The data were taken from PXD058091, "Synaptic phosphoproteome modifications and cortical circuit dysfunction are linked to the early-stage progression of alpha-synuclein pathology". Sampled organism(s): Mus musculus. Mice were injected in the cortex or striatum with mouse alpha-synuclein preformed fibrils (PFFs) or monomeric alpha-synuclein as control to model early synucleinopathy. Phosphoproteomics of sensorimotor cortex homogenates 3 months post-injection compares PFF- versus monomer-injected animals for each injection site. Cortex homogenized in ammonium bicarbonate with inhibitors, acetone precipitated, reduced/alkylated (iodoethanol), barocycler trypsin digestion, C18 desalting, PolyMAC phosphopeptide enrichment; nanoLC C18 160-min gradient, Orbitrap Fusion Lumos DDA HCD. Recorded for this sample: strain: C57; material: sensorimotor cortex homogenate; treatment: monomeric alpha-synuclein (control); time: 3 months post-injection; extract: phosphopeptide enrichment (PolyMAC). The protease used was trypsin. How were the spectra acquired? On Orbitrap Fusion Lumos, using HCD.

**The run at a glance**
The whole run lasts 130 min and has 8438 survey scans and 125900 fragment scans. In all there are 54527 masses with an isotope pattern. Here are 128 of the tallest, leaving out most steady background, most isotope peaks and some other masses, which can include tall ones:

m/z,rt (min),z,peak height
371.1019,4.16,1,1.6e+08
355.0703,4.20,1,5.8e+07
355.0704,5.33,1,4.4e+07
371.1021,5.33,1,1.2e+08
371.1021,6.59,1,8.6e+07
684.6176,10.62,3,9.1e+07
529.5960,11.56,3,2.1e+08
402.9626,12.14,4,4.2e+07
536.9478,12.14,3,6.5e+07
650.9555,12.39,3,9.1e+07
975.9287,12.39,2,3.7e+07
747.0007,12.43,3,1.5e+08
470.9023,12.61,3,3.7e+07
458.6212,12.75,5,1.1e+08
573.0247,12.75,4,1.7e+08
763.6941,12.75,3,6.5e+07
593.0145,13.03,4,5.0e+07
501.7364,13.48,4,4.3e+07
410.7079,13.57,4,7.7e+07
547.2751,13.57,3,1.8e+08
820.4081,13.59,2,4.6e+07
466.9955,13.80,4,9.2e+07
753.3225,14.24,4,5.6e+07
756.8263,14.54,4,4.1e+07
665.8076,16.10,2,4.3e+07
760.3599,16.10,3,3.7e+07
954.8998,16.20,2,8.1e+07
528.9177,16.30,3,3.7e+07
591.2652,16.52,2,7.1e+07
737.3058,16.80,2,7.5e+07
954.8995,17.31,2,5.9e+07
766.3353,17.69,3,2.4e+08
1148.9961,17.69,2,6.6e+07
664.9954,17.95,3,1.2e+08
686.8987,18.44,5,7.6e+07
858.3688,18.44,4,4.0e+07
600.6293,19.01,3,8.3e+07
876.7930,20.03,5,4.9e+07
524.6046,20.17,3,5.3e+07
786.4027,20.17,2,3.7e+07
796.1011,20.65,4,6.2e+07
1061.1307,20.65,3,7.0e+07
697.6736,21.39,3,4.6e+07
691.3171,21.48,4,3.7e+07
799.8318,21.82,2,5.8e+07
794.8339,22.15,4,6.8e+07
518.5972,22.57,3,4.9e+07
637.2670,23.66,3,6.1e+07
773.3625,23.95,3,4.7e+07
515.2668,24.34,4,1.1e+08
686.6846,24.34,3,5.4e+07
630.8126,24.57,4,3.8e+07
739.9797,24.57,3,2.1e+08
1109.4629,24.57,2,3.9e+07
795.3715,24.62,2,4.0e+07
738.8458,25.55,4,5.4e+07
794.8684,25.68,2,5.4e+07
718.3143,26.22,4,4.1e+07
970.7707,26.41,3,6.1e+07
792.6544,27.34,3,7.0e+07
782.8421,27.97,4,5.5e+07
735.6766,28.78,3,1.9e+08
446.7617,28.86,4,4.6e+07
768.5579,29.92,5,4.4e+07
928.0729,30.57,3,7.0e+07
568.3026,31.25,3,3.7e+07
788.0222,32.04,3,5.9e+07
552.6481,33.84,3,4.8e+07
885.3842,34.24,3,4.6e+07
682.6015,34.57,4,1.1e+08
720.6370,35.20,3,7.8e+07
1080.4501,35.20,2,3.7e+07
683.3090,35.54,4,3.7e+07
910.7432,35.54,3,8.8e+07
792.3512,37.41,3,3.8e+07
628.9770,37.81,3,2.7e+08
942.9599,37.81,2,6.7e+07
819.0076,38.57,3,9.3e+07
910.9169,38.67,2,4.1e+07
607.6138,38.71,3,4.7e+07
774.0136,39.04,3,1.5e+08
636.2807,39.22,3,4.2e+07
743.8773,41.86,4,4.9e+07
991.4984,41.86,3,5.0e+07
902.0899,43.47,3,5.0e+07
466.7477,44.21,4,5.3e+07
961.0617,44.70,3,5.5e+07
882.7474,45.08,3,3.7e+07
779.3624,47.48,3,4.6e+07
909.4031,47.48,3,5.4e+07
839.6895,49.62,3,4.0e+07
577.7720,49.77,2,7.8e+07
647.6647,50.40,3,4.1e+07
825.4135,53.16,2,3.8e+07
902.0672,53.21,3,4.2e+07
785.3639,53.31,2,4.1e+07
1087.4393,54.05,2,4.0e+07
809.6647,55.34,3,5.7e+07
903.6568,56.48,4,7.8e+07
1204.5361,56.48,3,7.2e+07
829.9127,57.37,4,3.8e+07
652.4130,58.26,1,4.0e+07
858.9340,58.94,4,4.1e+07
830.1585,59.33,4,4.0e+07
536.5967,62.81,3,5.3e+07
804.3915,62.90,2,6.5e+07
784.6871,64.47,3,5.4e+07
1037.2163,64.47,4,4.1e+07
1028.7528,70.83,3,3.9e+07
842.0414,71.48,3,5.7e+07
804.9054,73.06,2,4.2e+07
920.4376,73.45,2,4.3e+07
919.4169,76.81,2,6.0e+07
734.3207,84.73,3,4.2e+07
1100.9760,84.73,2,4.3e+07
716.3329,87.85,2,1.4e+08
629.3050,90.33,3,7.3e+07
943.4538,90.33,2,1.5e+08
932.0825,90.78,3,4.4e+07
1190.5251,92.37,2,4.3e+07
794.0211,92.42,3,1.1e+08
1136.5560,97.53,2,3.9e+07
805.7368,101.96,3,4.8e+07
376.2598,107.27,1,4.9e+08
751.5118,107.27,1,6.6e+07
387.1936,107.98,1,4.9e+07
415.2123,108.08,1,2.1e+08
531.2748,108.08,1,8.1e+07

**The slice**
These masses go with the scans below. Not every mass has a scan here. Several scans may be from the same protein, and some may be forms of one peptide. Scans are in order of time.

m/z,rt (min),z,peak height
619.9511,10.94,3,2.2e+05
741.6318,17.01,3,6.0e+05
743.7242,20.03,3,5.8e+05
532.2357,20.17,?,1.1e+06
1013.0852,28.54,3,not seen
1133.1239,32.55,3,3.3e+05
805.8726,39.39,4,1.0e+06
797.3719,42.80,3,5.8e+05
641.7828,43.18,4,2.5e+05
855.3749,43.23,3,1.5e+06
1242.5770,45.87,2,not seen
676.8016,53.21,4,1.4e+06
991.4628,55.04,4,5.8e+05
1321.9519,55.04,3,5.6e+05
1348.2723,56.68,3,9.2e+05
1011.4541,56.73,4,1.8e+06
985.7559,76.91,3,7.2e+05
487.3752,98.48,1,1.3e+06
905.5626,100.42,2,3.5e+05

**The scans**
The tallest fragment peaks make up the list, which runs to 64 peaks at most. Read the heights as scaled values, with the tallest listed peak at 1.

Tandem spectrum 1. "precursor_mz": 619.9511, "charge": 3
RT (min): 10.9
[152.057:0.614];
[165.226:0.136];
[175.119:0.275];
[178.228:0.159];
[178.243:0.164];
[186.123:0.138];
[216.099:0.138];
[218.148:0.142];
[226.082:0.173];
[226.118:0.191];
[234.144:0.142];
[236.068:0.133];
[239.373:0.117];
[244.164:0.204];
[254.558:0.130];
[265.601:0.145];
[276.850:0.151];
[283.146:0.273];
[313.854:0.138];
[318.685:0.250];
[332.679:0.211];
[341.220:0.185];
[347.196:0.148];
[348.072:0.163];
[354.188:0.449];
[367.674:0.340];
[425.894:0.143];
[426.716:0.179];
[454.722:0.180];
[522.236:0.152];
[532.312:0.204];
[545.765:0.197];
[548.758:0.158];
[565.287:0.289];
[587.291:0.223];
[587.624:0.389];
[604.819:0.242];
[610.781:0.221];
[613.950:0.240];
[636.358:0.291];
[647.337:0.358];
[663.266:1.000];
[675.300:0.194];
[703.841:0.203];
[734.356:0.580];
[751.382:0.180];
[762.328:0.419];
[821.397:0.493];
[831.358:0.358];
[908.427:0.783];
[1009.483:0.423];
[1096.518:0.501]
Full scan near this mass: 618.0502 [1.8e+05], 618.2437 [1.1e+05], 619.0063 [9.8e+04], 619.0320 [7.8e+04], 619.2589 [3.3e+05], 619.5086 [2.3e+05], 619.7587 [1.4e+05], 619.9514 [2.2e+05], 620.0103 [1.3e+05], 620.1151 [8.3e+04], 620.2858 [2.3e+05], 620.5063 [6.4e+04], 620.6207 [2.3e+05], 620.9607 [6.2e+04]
Identified fragments: 347.196 y3 +AEK, 532.312 y5 +GK, 647.337 y6 +D, 734.356 y7 +S, 821.397 y8 +S, 908.427 y9 +S, 454.722 y9^2, 1009.483 y10 +T, 1096.518 y11 +S, 548.758 y11^2, 703.841 y15^2, 663.266 b7, 762.328 b8 +V, 354.188 b4-H3PO4, 565.287 b7-H3PO4, 283.146 b7-H3PO4^2, 332.679 b8-H3PO4^2, 751.382 b9-H3PO4, 831.358 b9-H2O, 426.716 b10-H3PO4^2, 587.291 precursor-H3PO4^3, 613.950 precursor-H2O^3, 186.123 internal GK, 587.624 precursor-H3PO4^3 isotope
Matches:
#1 GRAS(ph)PGGVSTSSSDGKAEK (confidence 99%)

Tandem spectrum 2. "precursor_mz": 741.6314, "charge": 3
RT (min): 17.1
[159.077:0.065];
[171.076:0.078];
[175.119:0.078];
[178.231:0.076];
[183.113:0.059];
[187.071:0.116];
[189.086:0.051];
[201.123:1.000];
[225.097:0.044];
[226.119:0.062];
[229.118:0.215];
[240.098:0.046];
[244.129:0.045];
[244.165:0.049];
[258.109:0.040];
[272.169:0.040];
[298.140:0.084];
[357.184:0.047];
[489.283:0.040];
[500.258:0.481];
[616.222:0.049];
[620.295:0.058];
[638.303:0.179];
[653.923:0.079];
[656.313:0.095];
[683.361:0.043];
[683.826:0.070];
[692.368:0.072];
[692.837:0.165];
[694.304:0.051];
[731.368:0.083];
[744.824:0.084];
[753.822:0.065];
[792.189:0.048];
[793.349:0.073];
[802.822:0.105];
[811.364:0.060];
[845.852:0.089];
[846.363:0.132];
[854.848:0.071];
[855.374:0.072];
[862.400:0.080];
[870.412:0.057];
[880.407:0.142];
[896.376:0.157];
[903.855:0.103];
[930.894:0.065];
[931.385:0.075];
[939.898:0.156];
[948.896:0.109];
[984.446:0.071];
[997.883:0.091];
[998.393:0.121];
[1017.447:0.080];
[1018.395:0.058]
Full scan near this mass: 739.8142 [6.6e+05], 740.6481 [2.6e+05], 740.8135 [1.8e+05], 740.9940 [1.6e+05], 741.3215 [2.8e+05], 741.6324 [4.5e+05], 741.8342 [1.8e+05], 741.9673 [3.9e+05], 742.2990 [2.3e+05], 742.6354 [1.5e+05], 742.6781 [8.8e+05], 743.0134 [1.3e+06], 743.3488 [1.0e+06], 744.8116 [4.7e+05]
Identified fragments: 175.119 y1 +R, 500.258 y6, 802.822 y15^2, 903.855 y17^2 +SD, 997.883 y19^2 +ST, 229.118 b2 +DL, 656.313 y8-H3PO4, 880.407 y10-H3PO4, 1017.447 y11-H3PO4, 753.822 y15-H3PO4^2, 854.848 y17-H3PO4^2, 948.896 y19-H3PO4^2, 298.140 b3-H2O, 201.123 a2, 171.076 internal ST-H2O, 189.086 internal ST, 225.097 internal HS, 998.393 y19^2 isotope
Matches:
#1 DLSTSDTC(cam)VEHSHSS(ph)PGGGGR (confidence 70%)
#2 DLSTSDTC(cam)VEHSHS(ph)SPGGGGR (confidence 15%)
Localization is not certain.

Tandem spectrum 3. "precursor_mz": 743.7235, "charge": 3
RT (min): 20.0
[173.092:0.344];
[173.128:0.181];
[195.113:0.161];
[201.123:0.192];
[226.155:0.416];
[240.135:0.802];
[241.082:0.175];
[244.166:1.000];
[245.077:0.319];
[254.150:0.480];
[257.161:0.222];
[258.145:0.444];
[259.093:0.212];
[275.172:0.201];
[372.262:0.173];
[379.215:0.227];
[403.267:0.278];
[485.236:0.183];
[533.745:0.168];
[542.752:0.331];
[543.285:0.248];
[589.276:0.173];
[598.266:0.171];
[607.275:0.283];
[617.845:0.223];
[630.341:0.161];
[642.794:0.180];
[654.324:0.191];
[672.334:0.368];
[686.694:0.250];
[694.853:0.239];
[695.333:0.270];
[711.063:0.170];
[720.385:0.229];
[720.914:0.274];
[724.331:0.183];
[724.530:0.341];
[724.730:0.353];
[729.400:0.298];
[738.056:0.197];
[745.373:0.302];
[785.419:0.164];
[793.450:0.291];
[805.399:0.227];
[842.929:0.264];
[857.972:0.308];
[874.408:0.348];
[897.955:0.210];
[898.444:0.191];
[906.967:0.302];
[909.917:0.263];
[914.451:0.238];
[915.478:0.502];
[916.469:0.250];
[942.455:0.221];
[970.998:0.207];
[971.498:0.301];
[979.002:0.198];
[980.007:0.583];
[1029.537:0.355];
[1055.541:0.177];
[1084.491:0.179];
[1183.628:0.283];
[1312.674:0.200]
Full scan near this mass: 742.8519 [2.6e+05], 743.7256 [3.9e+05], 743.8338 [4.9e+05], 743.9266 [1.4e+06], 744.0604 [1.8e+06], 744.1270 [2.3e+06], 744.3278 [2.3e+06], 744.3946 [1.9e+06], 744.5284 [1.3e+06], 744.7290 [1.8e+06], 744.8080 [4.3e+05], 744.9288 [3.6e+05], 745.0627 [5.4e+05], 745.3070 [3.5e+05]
Identified fragments: nothing assigned
Matches: no peptide assigned

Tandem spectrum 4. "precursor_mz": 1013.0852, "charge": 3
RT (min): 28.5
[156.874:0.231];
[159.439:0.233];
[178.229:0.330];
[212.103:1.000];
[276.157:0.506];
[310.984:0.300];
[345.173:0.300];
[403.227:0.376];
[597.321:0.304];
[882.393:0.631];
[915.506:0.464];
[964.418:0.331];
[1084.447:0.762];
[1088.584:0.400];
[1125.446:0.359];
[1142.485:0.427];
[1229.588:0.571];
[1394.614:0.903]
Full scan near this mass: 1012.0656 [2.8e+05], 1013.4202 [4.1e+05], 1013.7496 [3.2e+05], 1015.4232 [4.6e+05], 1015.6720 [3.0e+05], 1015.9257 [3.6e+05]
Identified fragments: 403.227 y4, 882.393 y8, 1084.447 y10 +SD, 1394.614 y13 +PNV, 1125.446 b9
Matches:
#1 (pyro)-QET(ph)PDHPKEGASSSEPNVSDYNSDNAAK (confidence 25%)
#2 (pyro)-QETPDHPKEGASSS(ph)EPNVSDYNSDNAAK (confidence 10%)
#3 (pyro)-QETPDHPKEGASS(ph)SEPNVSDYNSDNAAK (confidence 10%)
#4 (pyro)-QETPDHPKEGAS(ph)SSEPNVSDYNSDNAAK (confidence 10%)
#5 another sequence or form (confidence 45%)
Localization is not certain.

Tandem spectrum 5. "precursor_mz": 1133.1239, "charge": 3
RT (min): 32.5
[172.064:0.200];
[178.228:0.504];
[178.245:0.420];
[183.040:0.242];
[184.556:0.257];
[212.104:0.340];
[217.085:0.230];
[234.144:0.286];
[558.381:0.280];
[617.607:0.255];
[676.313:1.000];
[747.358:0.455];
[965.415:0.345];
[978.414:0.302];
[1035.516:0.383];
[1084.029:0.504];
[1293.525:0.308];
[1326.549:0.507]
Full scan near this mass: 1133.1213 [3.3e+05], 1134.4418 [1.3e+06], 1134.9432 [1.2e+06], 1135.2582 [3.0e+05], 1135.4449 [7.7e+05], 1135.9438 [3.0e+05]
Identified fragments: 234.144 y2 +SK, 676.313 y6, 747.358 y7 +A, 978.414 y9 +AC(cam), 1293.525 y12 +ADE, 1326.549 y25-NH3^2, 212.104 internal PN
Matches:
#1 EGAS(ph)SSEPNVSDYNSDNAAKADEAC(cam)APDTESK selected as M+1 (confidence 10%)
#2 EGASS(ph)SEPNVSDYNSDNAAKADEAC(cam)APDTESK selected as M+1 (confidence 10%)
#3 EGASSSEPNVSDYNS(ph)DNAAKADEAC(cam)APDTESK selected as M+1 (confidence 10%)
#4 EGASSSEPNVS(ph)DYNSDNAAKADEAC(cam)APDTESK selected as M+1 (confidence 10%)
#5 another sequence or form (confidence 60%)
Localization is not certain.

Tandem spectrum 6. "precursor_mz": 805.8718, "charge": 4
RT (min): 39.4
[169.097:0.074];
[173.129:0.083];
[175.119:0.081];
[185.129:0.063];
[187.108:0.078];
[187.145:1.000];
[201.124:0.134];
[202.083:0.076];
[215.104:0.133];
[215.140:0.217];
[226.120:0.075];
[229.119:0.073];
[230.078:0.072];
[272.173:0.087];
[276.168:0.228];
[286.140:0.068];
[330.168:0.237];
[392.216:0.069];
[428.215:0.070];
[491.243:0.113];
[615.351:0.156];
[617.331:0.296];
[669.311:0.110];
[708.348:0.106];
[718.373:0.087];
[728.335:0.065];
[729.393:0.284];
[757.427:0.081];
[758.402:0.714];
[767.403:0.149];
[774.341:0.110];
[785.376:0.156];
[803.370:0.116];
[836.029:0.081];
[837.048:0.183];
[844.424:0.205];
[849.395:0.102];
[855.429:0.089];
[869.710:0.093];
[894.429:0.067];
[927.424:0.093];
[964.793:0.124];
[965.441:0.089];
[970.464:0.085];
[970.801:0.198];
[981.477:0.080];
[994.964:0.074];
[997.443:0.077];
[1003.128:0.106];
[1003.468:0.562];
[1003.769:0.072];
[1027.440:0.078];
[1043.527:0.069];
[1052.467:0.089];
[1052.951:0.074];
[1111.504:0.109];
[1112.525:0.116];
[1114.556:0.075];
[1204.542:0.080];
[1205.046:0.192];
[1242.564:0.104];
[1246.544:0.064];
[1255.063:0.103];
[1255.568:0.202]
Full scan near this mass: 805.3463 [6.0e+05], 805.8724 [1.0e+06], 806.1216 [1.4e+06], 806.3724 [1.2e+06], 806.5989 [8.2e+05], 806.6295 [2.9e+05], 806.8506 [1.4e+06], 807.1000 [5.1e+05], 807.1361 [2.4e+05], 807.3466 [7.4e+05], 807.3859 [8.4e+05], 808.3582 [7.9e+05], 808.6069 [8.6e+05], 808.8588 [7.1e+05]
Identified fragments: 392.216 y4, 617.331 y6 +PQ, 718.373 y7 +T, 855.429 y8 +H, 428.215 y8^2, 1043.527 y10 +ST, 1114.556 y11 +A, 215.140 b2 +TI, 330.168 b3 +D, 201.124 y2-NH3, 774.341 b15-H2O^2, 187.145 a2, 286.140 internal DLG
Matches:
#1 TIDLGAAAHY(ph)TGDKASPDQNASTHTPQSSAK (confidence 45%)
#2 TIDLGAAAHYTGDKAS(ph)PDQNASTHTPQSSAK (confidence 35%)
#3 TIDLGAAAHYT(ph)GDKASPDQNASTHTPQSSAK (confidence 5%)
Localization is not certain.

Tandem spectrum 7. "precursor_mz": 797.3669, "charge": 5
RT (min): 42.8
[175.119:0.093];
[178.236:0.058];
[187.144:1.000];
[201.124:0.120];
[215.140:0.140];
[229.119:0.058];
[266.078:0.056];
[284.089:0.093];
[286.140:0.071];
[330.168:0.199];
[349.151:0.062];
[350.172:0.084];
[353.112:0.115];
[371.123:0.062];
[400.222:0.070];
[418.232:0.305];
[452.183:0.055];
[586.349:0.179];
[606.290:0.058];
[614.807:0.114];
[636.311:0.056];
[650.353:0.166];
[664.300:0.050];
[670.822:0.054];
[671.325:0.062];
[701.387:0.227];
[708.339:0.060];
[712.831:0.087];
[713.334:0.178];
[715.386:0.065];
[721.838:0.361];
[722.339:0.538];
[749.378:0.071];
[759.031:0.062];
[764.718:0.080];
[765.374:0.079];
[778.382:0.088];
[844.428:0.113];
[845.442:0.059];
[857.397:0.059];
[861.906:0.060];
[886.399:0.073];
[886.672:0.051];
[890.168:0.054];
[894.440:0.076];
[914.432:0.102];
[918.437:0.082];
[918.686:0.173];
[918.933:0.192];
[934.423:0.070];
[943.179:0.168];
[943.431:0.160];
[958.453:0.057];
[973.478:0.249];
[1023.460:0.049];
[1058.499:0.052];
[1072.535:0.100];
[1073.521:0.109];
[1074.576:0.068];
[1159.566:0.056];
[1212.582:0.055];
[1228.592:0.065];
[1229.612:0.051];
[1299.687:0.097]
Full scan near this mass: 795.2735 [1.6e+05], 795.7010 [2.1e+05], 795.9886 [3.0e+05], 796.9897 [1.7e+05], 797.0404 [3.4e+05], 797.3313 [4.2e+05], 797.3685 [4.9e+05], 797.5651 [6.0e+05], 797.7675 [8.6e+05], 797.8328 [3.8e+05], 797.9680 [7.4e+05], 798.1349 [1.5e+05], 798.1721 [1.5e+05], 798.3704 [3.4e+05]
Identified fragments: 418.232 y4, 701.387 y7 +PSV, 1074.576 y11, 1299.687 y13 +PQ, 650.353 y13^2, 215.140 b2 +TI, 330.168 b3 +D, 400.222 y4-H2O, 187.144 a2, 286.140 internal DLG
Matches:
#1 TIDLGAAAHYTGDKAS(ph)PDQNASTHT(ph)PQSSAKPSVPSSK (confidence 15%)
#2 TIDLGAAAHYTGDKAS(ph)PDQNAS(ph)THTPQSSAKPSVPSSK (confidence 10%)
#3 TIDLGAAAHYT(ph)GDKAS(ph)PDQNASTHTPQSSAKPSVPSSK (confidence 10%)
#4 TIDLGAAAHY(ph)TGDKAS(ph)PDQNASTHTPQSSAKPSVPSSK (confidence 5%)
#5 another sequence or form (confidence 60%)
Localization is not certain.

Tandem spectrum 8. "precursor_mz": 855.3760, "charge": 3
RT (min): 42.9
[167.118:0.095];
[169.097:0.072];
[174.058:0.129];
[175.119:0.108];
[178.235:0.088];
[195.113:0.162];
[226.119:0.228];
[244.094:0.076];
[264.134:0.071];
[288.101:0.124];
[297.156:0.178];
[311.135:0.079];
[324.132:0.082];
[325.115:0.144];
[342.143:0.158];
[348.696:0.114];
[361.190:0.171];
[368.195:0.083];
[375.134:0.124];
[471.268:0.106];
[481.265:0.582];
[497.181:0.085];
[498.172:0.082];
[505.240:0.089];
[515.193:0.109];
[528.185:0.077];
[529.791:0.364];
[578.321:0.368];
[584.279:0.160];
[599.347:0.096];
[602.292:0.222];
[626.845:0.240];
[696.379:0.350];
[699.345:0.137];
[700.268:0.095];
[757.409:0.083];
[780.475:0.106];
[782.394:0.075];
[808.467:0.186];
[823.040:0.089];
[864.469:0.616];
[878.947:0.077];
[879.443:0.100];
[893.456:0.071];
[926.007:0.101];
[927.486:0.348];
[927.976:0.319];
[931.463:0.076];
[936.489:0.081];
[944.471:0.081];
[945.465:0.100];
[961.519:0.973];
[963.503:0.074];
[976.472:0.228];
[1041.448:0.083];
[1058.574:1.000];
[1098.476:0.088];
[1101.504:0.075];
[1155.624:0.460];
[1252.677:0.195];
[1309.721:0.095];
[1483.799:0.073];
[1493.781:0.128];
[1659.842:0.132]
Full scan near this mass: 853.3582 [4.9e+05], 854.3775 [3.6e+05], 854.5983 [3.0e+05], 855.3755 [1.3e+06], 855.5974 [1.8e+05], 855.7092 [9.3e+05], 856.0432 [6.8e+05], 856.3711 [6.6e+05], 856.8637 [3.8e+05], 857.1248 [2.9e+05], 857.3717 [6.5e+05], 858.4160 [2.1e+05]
Identified fragments: 175.119 y1 +R, 471.268 y4 +PQA, 696.379 y6 +PQ, 348.696 y6^2, 864.469 y8 +PA, 961.519 y9 +P, 481.265 y9^2, 1058.574 y10 +P, 529.791 y10^2, 1155.624 y11 +P, 578.321 y11^2, 1252.677 y12 +P, 626.845 y12^2, 1493.781 y15 +PSG, 976.472 y19^2, 174.058 b1 +(ac)-M, 288.101 b2 +N, 375.134 b3 +S, 927.486 y19-H3PO4^2, 515.193 b5-H3PO4, 167.118 internal PP-CO, 169.097 internal PA, 195.113 internal PP, 226.119 internal PQ, 297.156 internal APQ
Matches:
#1 (ac)-MNSGT(ph)PPPS(ph)PSGPPPPPAPQPQAR (confidence 95%)

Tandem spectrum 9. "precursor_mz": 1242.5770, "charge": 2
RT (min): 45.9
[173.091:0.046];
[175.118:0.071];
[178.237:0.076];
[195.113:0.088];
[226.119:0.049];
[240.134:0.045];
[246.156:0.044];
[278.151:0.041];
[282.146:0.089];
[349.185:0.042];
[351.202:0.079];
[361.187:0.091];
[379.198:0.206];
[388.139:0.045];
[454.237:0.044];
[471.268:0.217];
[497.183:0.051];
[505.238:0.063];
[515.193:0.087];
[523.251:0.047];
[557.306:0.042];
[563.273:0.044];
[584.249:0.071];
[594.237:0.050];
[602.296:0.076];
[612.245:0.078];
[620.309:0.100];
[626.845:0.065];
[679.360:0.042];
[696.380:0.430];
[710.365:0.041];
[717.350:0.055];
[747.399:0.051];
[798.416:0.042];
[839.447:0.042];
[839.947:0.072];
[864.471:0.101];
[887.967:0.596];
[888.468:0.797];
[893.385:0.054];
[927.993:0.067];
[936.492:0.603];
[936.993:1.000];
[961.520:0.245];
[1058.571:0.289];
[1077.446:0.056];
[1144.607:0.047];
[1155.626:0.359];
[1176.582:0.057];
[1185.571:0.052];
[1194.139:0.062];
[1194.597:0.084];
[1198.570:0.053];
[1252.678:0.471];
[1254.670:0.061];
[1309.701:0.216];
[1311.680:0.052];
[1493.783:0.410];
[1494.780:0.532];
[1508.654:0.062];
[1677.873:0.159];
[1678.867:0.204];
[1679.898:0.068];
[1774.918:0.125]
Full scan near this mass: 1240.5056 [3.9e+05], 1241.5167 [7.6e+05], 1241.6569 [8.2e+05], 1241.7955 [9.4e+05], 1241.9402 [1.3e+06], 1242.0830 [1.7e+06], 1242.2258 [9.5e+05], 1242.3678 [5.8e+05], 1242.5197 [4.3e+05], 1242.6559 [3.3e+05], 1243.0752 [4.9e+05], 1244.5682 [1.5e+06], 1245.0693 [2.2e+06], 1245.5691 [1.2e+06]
Against scan 8, this peptide measures about 79.97 Da lighter. Shared peaks include scan 8's y6, y8, y9, y10, y11, y12, y12^2 and y15. Moved by the same mass, divided by the ion's charge: that scan's y19^2 to 936.492.
Identified fragments: 175.118 y1 +R, 246.156 y2 +A, 471.268 y4 +PQ, 696.380 y6 +PQ, 864.471 y8 +PA, 961.520 y9 +P, 1058.571 y10 +P, 1155.626 y11 +P, 1252.678 y12 +P, 626.845 y12^2, 1309.701 y13 +G, 1493.783 y15 +PS, 747.399 y15^2, 1677.873 y17 +PS, 839.447 y17^2, 1774.918 y18 +P, 887.967 y18^2, 936.492 y19^2 +P, 454.237 y4-NH3, 679.360 y6-NH3, 515.193 b5-H3PO4, 612.245 b6-H3PO4, 893.385 b9-H3PO4, 195.113 internal PP, 226.119 internal PQ, 282.146 internal PPS, 349.185 internal GPPP, 379.198 internal PPPS, 523.251 internal PPSPSG, 557.306 internal PPPPPA, 839.947 y17^2 isotope, 888.468 y18^2 isotope, 936.993 y19^2 isotope, 1494.780 y15 isotope, 1678.867 y17 isotope
Matches:
#1 (ac)-MNSGT(ph)PPPSPSGPPPPPAPQPQAR (confidence 80%)
#2 (ac)-MNS(ph)GTPPPSPSGPPPPPAPQPQAR (confidence 20%)
Localization is not certain.

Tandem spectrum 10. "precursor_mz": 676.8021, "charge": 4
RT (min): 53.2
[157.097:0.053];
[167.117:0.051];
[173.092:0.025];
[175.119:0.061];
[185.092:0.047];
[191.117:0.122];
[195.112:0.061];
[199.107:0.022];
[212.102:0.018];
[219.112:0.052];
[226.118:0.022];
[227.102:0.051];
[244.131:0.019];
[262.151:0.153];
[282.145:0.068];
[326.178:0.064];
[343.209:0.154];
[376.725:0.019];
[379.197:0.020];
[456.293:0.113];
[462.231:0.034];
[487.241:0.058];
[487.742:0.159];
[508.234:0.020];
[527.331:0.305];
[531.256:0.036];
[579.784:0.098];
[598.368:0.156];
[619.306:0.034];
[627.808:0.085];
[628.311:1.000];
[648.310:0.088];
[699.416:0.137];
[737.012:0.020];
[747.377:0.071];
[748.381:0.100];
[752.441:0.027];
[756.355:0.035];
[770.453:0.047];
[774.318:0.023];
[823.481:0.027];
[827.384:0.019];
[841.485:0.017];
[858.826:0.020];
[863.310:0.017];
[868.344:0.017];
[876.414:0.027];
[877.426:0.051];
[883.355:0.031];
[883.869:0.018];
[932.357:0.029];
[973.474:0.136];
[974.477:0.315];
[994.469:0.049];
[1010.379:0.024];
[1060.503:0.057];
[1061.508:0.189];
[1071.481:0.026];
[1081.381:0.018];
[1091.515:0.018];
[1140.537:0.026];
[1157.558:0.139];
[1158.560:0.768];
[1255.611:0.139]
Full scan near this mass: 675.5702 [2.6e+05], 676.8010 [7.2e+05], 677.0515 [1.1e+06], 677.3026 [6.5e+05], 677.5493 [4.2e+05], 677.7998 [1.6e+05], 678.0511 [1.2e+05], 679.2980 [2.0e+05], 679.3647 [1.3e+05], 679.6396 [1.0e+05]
Identified fragments: 175.119 y1 +R, 343.209 y3 +PA, 456.293 y4 +L, 527.331 y5 +A, 598.368 y6 +A, 699.416 y7 +T, 770.453 y8 +A, 841.485 y9 +A, 219.112 b2 +AF, 932.357 b17^2, 752.441 y8-H2O, 376.725 y8-H2O^2, 823.481 y9-H2O, 1010.379 b9-H3PO4, 858.826 b16-H2O^2, 191.117 a2, 212.102 internal GPG, 226.118 internal AAT-H2O, 244.131 internal AAT
Matches:
#1 AFYGS(ph)EEDEAKGPGSEEAATAALPAR (confidence 55%)
#2 AFYGSEEDEAKGPGS(ph)EEAATAALPAR (confidence 30%)
#3 another sequence or form (confidence 15%)
Localization is not certain.

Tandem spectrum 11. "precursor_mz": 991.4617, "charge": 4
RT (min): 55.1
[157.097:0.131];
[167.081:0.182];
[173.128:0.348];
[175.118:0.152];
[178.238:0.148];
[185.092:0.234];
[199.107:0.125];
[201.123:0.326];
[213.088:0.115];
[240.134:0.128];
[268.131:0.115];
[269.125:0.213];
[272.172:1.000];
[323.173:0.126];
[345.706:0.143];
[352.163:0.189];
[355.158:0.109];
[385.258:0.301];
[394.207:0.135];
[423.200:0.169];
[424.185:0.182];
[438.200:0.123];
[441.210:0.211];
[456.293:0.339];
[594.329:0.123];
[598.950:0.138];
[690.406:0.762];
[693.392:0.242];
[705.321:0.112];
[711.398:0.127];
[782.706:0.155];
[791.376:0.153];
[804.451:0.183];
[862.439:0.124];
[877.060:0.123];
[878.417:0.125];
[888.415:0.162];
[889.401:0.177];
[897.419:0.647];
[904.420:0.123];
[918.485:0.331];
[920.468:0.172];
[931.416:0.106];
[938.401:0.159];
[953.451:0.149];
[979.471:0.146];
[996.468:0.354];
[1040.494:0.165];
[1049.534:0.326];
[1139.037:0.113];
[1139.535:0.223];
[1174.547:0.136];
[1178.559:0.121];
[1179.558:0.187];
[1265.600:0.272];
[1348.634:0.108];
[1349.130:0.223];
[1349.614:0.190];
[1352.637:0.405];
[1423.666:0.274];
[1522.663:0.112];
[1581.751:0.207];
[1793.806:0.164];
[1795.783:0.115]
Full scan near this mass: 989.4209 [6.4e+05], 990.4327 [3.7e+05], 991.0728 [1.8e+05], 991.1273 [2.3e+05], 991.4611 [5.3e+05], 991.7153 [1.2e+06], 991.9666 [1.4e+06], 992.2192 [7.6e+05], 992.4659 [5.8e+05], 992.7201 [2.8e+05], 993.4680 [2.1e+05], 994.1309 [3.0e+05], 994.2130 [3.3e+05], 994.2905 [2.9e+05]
Identified fragments: 175.118 y1 +R, 272.172 y2 +P, 385.258 y3 +I, 456.293 y4 +A, 690.406 y6 +PH, 345.706 y6^2, 804.451 y7 +N, 918.485 y8 +N, 1049.534 y9 +M, 1178.559 y10 +E, 1265.600 y11 +S, 1352.637 y12 +S, 1423.666 y13 +A, 1581.751 y15 +GT, 791.376 y15^2, 1793.806 y17 +PD, 897.419 y17^2, 996.468 y19^2 +PT, 1139.037 y22^2 +PTS, 201.123 b2 +TV, 711.398 b8, 394.207 y7-NH3^2, 888.415 y17-H2O^2, 693.392 b8-H2O, 173.128 a2, 157.097 internal VG, 167.081 internal PS-H2O, 185.092 internal PS, 199.107 internal PT, 213.088 internal PD, 269.125 internal PGN, 441.210 internal PGNTA, 1139.535 y22^2 isotope
Matches:
#1 TVVGPSVAPGNTAPS(ph)PSSPTSPTPDGTASSEMNNPHAIPR (confidence 40%)
#2 TVVGPSVAPGNTAPSPSS(ph)PTSPTPDGTASSEMNNPHAIPR (confidence 25%)
#3 TVVGPSVAPGNT(ph)APSPSSPTSPTPDGTASSEMNNPHAIPR (confidence 10%)
#4 TVVGPSVAPGNTAPSPS(ph)SPTSPTPDGTASSEMNNPHAIPR (confidence 5%)
#5 another sequence or form (confidence 20%)
Localization is not certain.

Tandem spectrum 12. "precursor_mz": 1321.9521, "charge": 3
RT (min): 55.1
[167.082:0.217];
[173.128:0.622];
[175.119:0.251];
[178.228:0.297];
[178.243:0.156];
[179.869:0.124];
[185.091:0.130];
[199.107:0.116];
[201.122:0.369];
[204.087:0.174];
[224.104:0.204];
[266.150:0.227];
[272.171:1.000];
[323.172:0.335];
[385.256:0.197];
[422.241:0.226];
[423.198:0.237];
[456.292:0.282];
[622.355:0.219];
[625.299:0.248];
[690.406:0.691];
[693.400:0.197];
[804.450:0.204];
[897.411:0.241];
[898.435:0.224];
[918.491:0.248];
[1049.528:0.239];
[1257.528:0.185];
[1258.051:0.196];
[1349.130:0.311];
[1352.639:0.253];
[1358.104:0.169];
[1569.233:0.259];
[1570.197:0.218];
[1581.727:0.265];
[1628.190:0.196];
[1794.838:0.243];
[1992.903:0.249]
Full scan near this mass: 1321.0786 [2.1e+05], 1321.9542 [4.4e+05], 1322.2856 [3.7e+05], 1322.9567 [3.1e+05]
Identified fragments: 175.119 y1 +R, 272.171 y2 +P, 385.256 y3 +I, 456.292 y4 +A, 690.406 y6 +PH, 804.450 y7 +N, 918.491 y8 +N, 1049.528 y9 +M, 1352.639 y12 +SSE, 1581.727 y15 +GTA, 897.411 y17^2 +PD, 1358.104 y26^2, 201.122 b2 +TV, 1257.528 y24-NH3^2, 622.355 b7-H2O, 693.400 b8-H2O, 173.128 a2, 167.082 internal PS-H2O, 185.091 internal PS, 199.107 internal PT
Matches:
#1 TVVGPSVAPGNTAPSPSSPTS(ph)PTPDGTASSEMNNPHAIPR selected as M+1 (confidence 25%)
#2 TVVGPSVAPGNTAPSPSS(ph)PTSPTPDGTASSEMNNPHAIPR selected as M+1 (confidence 20%)
#3 TVVGPSVAPGNTAPS(ph)PSSPTSPTPDGTASSEMNNPHAIPR selected as M+1 (confidence 15%)
#4 TVVGPSVAPGNTAPSPSSPTSPT(ph)PDGTASSEMNNPHAIPR selected as M+1 (confidence 10%)
#5 another sequence or form (confidence 30%)
Localization is not certain.

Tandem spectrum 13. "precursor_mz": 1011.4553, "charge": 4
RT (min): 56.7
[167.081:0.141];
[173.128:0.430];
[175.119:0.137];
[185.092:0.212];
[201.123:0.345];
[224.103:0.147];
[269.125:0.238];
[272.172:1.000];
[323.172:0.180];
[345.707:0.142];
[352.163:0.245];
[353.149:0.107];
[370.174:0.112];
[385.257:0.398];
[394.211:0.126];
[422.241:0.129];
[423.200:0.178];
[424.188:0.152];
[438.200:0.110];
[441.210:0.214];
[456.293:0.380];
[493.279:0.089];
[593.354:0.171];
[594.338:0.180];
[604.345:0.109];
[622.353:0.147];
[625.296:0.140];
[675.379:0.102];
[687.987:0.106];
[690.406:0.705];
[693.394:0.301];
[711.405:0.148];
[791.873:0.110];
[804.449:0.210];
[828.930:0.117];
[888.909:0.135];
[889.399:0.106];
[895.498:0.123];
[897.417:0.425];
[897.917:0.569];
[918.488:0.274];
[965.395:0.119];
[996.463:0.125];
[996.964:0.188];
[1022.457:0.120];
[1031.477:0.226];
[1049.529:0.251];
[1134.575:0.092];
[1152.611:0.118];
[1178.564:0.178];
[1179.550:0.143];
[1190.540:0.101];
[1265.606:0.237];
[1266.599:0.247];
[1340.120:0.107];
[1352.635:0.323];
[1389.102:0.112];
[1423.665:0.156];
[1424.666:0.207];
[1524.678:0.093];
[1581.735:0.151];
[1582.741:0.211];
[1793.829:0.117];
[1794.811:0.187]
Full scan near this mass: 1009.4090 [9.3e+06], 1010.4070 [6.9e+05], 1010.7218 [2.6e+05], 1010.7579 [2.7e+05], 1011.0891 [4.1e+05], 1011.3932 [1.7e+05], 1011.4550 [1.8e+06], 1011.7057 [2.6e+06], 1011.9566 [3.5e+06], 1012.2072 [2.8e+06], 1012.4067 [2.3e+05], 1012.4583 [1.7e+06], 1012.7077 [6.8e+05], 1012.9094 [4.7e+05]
Identified fragments: 175.119 y1 +R, 272.172 y2 +P, 385.257 y3 +I, 456.293 y4 +A, 593.354 y5 +H, 690.406 y6 +P, 345.707 y6^2, 804.449 y7 +N, 918.488 y8 +N, 1049.529 y9 +M, 1178.564 y10 +E, 1265.606 y11 +S, 1352.635 y12 +S, 1423.665 y13 +A, 1581.735 y15 +GT, 1793.829 y17 +PD, 897.417 y17^2, 996.463 y19^2 +PT, 201.123 b2 +TV, 711.405 b8, 394.211 y7-NH3^2, 888.909 y17-NH3^2, 1031.477 y20-NH3^2, 1794.811 y36-H3PO4^2, 622.353 b7-H2O, 693.394 b8-H2O, 1134.575 b13-NH3, 173.128 a2, 167.081 internal PS-H2O, 185.092 internal PS, 269.125 internal PGN, 370.174 internal PGNT, 441.210 internal PGNTA, 897.917 y17^2 isotope, 996.964 y19^2 isotope, 1424.666 y13 isotope, 1582.741 y15 isotope
Matches:
#1 TVVGPSVAPGNTAPS(ph)PSS(ph)PTSPTPDGTASSEMNNPHAIPR (confidence 20%)
#2 TVVGPSVAPGNTAPS(ph)PSSPTS(ph)PTPDGTASSEMNNPHAIPR (confidence 20%)
#3 TVVGPSVAPGNTAPSPSS(ph)PTS(ph)PTPDGTASSEMNNPHAIPR (confidence 15%)
#4 TVVGPSVAPGNTAPS(ph)PS(ph)SPTSPTPDGTASSEMNNPHAIPR (confidence 5%)
#5 another sequence or form (confidence 40%)
Localization is not certain.

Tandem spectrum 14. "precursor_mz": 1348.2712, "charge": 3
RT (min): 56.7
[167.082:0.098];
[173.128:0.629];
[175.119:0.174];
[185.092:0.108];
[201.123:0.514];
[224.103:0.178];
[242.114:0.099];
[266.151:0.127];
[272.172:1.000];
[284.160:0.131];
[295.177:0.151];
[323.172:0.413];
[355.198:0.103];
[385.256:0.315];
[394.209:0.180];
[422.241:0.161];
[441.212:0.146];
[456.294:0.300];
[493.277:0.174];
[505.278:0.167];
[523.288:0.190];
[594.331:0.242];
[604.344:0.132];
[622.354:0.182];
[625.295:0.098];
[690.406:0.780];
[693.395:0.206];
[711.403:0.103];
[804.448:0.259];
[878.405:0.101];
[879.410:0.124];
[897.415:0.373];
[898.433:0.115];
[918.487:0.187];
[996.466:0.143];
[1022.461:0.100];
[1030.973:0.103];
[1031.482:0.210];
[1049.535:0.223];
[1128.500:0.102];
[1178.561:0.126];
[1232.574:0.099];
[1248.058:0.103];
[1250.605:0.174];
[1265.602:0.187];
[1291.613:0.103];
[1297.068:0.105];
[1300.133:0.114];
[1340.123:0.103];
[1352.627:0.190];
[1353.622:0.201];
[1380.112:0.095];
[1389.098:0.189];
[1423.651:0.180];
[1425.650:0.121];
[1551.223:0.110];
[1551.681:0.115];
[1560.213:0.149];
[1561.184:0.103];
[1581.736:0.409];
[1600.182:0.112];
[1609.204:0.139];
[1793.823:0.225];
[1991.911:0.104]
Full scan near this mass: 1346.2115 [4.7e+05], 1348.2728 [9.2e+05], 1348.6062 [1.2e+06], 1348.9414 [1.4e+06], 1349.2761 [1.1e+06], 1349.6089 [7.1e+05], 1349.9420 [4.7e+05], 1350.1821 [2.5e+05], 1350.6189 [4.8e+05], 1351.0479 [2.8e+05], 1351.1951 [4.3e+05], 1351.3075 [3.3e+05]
Identified fragments: 175.119 y1 +R, 272.172 y2 +P, 385.256 y3 +I, 456.294 y4 +A, 690.406 y6 +PH, 804.448 y7 +N, 918.487 y8 +N, 1049.535 y9 +M, 1178.561 y10 +E, 1265.602 y11 +S, 1352.627 y12 +S, 1581.736 y15 +GTA, 1793.823 y17 +PD, 897.415 y17^2, 1991.911 y19 +PT, 996.466 y19^2, 201.123 b2 +TV, 711.403 b8, 394.209 y7-NH3^2, 1030.973 y20-H3PO4^2, 523.288 b6-H2O, 622.354 b7-H2O, 693.395 b8-H2O, 173.128 a2, 167.082 internal PS-H2O, 185.092 internal PS, 224.103 internal GPS-H2O, 242.114 internal GPS, 266.151 internal PSV-H2O, 284.160 internal PSV, 355.198 internal PSVA, 441.212 internal PGNTA, 1031.482 y20-H3PO4^2 isotope, 1353.622 y12 isotope
Matches:
#1 TVVGPSVAPGNTAPS(ph)PSSPTS(ph)PTPDGTASSEMNNPHAIPR (confidence 35%)
#2 TVVGPSVAPGNTAPSPSS(ph)PTS(ph)PTPDGTASSEMNNPHAIPR (confidence 15%)
#3 TVVGPSVAPGNT(ph)APSPSSPTS(ph)PTPDGTASSEMNNPHAIPR (confidence 15%)
#4 TVVGPSVAPGNTAPS(ph)PSS(ph)PTSPTPDGTASSEMNNPHAIPR (confidence 5%)
#5 another sequence or form (confidence 30%)
Localization is not certain.

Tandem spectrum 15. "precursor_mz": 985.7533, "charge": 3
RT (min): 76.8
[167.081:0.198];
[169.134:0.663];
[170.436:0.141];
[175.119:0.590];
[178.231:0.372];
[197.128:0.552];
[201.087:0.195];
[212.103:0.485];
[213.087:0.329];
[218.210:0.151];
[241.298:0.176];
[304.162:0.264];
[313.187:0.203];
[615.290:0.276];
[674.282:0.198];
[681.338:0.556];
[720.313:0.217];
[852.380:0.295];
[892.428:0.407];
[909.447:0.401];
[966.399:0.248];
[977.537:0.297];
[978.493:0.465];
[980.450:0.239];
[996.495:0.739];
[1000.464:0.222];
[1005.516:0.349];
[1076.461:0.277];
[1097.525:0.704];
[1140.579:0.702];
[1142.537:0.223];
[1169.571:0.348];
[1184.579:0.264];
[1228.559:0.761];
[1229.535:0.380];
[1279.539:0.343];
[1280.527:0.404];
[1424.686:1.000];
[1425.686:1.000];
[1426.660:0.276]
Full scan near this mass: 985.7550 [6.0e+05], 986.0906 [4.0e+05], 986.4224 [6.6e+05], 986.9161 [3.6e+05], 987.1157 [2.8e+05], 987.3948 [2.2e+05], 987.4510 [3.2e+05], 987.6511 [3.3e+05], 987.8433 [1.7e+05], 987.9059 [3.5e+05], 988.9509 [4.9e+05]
Identified fragments: 175.119 y1 +R, 304.162 y2 +E, 966.399 y7, 1279.539 y10 +PSE, 681.338 b5, 892.428 b7 +PN, 1005.516 b8 +L
Matches:
#1 RYTPYPNLY(ph)PDQSPSEDWTMEER selected as M+1 (confidence 70%)
#2 RYTPYPNLYPDQS(ph)PSEDWTMEER selected as M+1 (confidence 15%)
Localization is not certain.
Likely interfering peptide: AIQAGY(ph)SQDDEC(cam)IPVMTSSNMTSTIR (3+, m/z 985.76): 313.187 b3, 909.447 y8, 1097.525 y10, 1228.559 y11, 1424.686 y13

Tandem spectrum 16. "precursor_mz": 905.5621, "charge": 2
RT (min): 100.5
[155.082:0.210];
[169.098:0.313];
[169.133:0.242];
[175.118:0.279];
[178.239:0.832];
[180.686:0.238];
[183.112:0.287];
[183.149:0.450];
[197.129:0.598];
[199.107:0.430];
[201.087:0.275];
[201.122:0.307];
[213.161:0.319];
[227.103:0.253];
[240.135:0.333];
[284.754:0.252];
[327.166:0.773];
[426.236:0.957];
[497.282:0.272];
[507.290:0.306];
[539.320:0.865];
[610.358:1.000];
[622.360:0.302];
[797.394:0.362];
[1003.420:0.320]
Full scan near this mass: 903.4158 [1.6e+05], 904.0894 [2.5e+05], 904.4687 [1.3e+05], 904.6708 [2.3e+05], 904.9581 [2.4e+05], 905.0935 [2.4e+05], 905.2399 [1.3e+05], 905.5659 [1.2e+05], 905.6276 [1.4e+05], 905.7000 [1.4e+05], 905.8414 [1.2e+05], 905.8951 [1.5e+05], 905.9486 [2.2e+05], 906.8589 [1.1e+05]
Identified fragments: nothing assigned
Matches: unknown

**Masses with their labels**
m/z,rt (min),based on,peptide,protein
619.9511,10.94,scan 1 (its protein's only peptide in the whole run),GRAS(ph)PGGVSTSSSDGKAEK,Atn1 (rests on one peptide)
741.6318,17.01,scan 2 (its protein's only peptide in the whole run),DLSTSDTC(cam)VEHSHSS(ph)PGGGGR (site uncertain),Kcnk3 (rests on one peptide)
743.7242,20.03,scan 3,unknown,-
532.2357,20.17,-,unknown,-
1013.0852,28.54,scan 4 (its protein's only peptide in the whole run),(pyro)-QET(ph)PDHPKEGASSSEPNVSDYNSDNAAK (only a guess),"Dgkg, if the peptide is right (rests on one peptide)"
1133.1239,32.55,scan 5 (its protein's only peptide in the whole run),EGAS(ph)SSEPNVSDYNSDNAAKADEAC(cam)APDTESK selected as M+1 (only a guess),"Dgkg, if the peptide is right (rests on one peptide)"
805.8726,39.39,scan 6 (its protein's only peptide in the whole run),TIDLGAAAHY(ph)TGDKASPDQNASTHTPQSSAK (site uncertain),Clint1 (rests on one peptide)
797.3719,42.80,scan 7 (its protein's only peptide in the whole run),TIDLGAAAHYTGDKAS(ph)PDQNASTHT(ph)PQSSAKPSVPSSK (only a guess),"Clint1, if the peptide is right (rests on one peptide)"
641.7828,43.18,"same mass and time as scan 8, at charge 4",(ac)-MNSGT(ph)PPPS(ph)PSGPPPPPAPQPQAR,Wfs1
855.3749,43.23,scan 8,(ac)-MNSGT(ph)PPPS(ph)PSGPPPPPAPQPQAR,Wfs1
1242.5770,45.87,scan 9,(ac)-MNSGT(ph)PPPSPSGPPPPPAPQPQAR (site uncertain),Wfs1
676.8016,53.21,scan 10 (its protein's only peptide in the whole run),AFYGS(ph)EEDEAKGPGSEEAATAALPAR (site uncertain),Ap3b2 (rests on one peptide)
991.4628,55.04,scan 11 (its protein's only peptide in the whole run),TVVGPSVAPGNTAPS(ph)PSSPTSPTPDGTASSEMNNPHAIPR (site uncertain),Numb (rests on one peptide)
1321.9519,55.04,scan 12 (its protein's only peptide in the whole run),TVVGPSVAPGNTAPSPSSPTS(ph)PTPDGTASSEMNNPHAIPR selected as M+1 (only a guess),"Numb, if the peptide is right (rests on one peptide)"
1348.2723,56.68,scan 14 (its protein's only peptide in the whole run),TVVGPSVAPGNTAPS(ph)PSSPTS(ph)PTPDGTASSEMNNPHAIPR (only a guess),"Numb, if the peptide is right (rests on one peptide)"
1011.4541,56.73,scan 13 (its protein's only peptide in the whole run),TVVGPSVAPGNTAPS(ph)PSS(ph)PTSPTPDGTASSEMNNPHAIPR (only a guess),"Numb, if the peptide is right (rests on one peptide)"
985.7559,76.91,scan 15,RYTPYPNLY(ph)PDQSPSEDWTMEER selected as M+1 (site uncertain),Clcn6
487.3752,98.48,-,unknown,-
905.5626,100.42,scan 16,unknown,-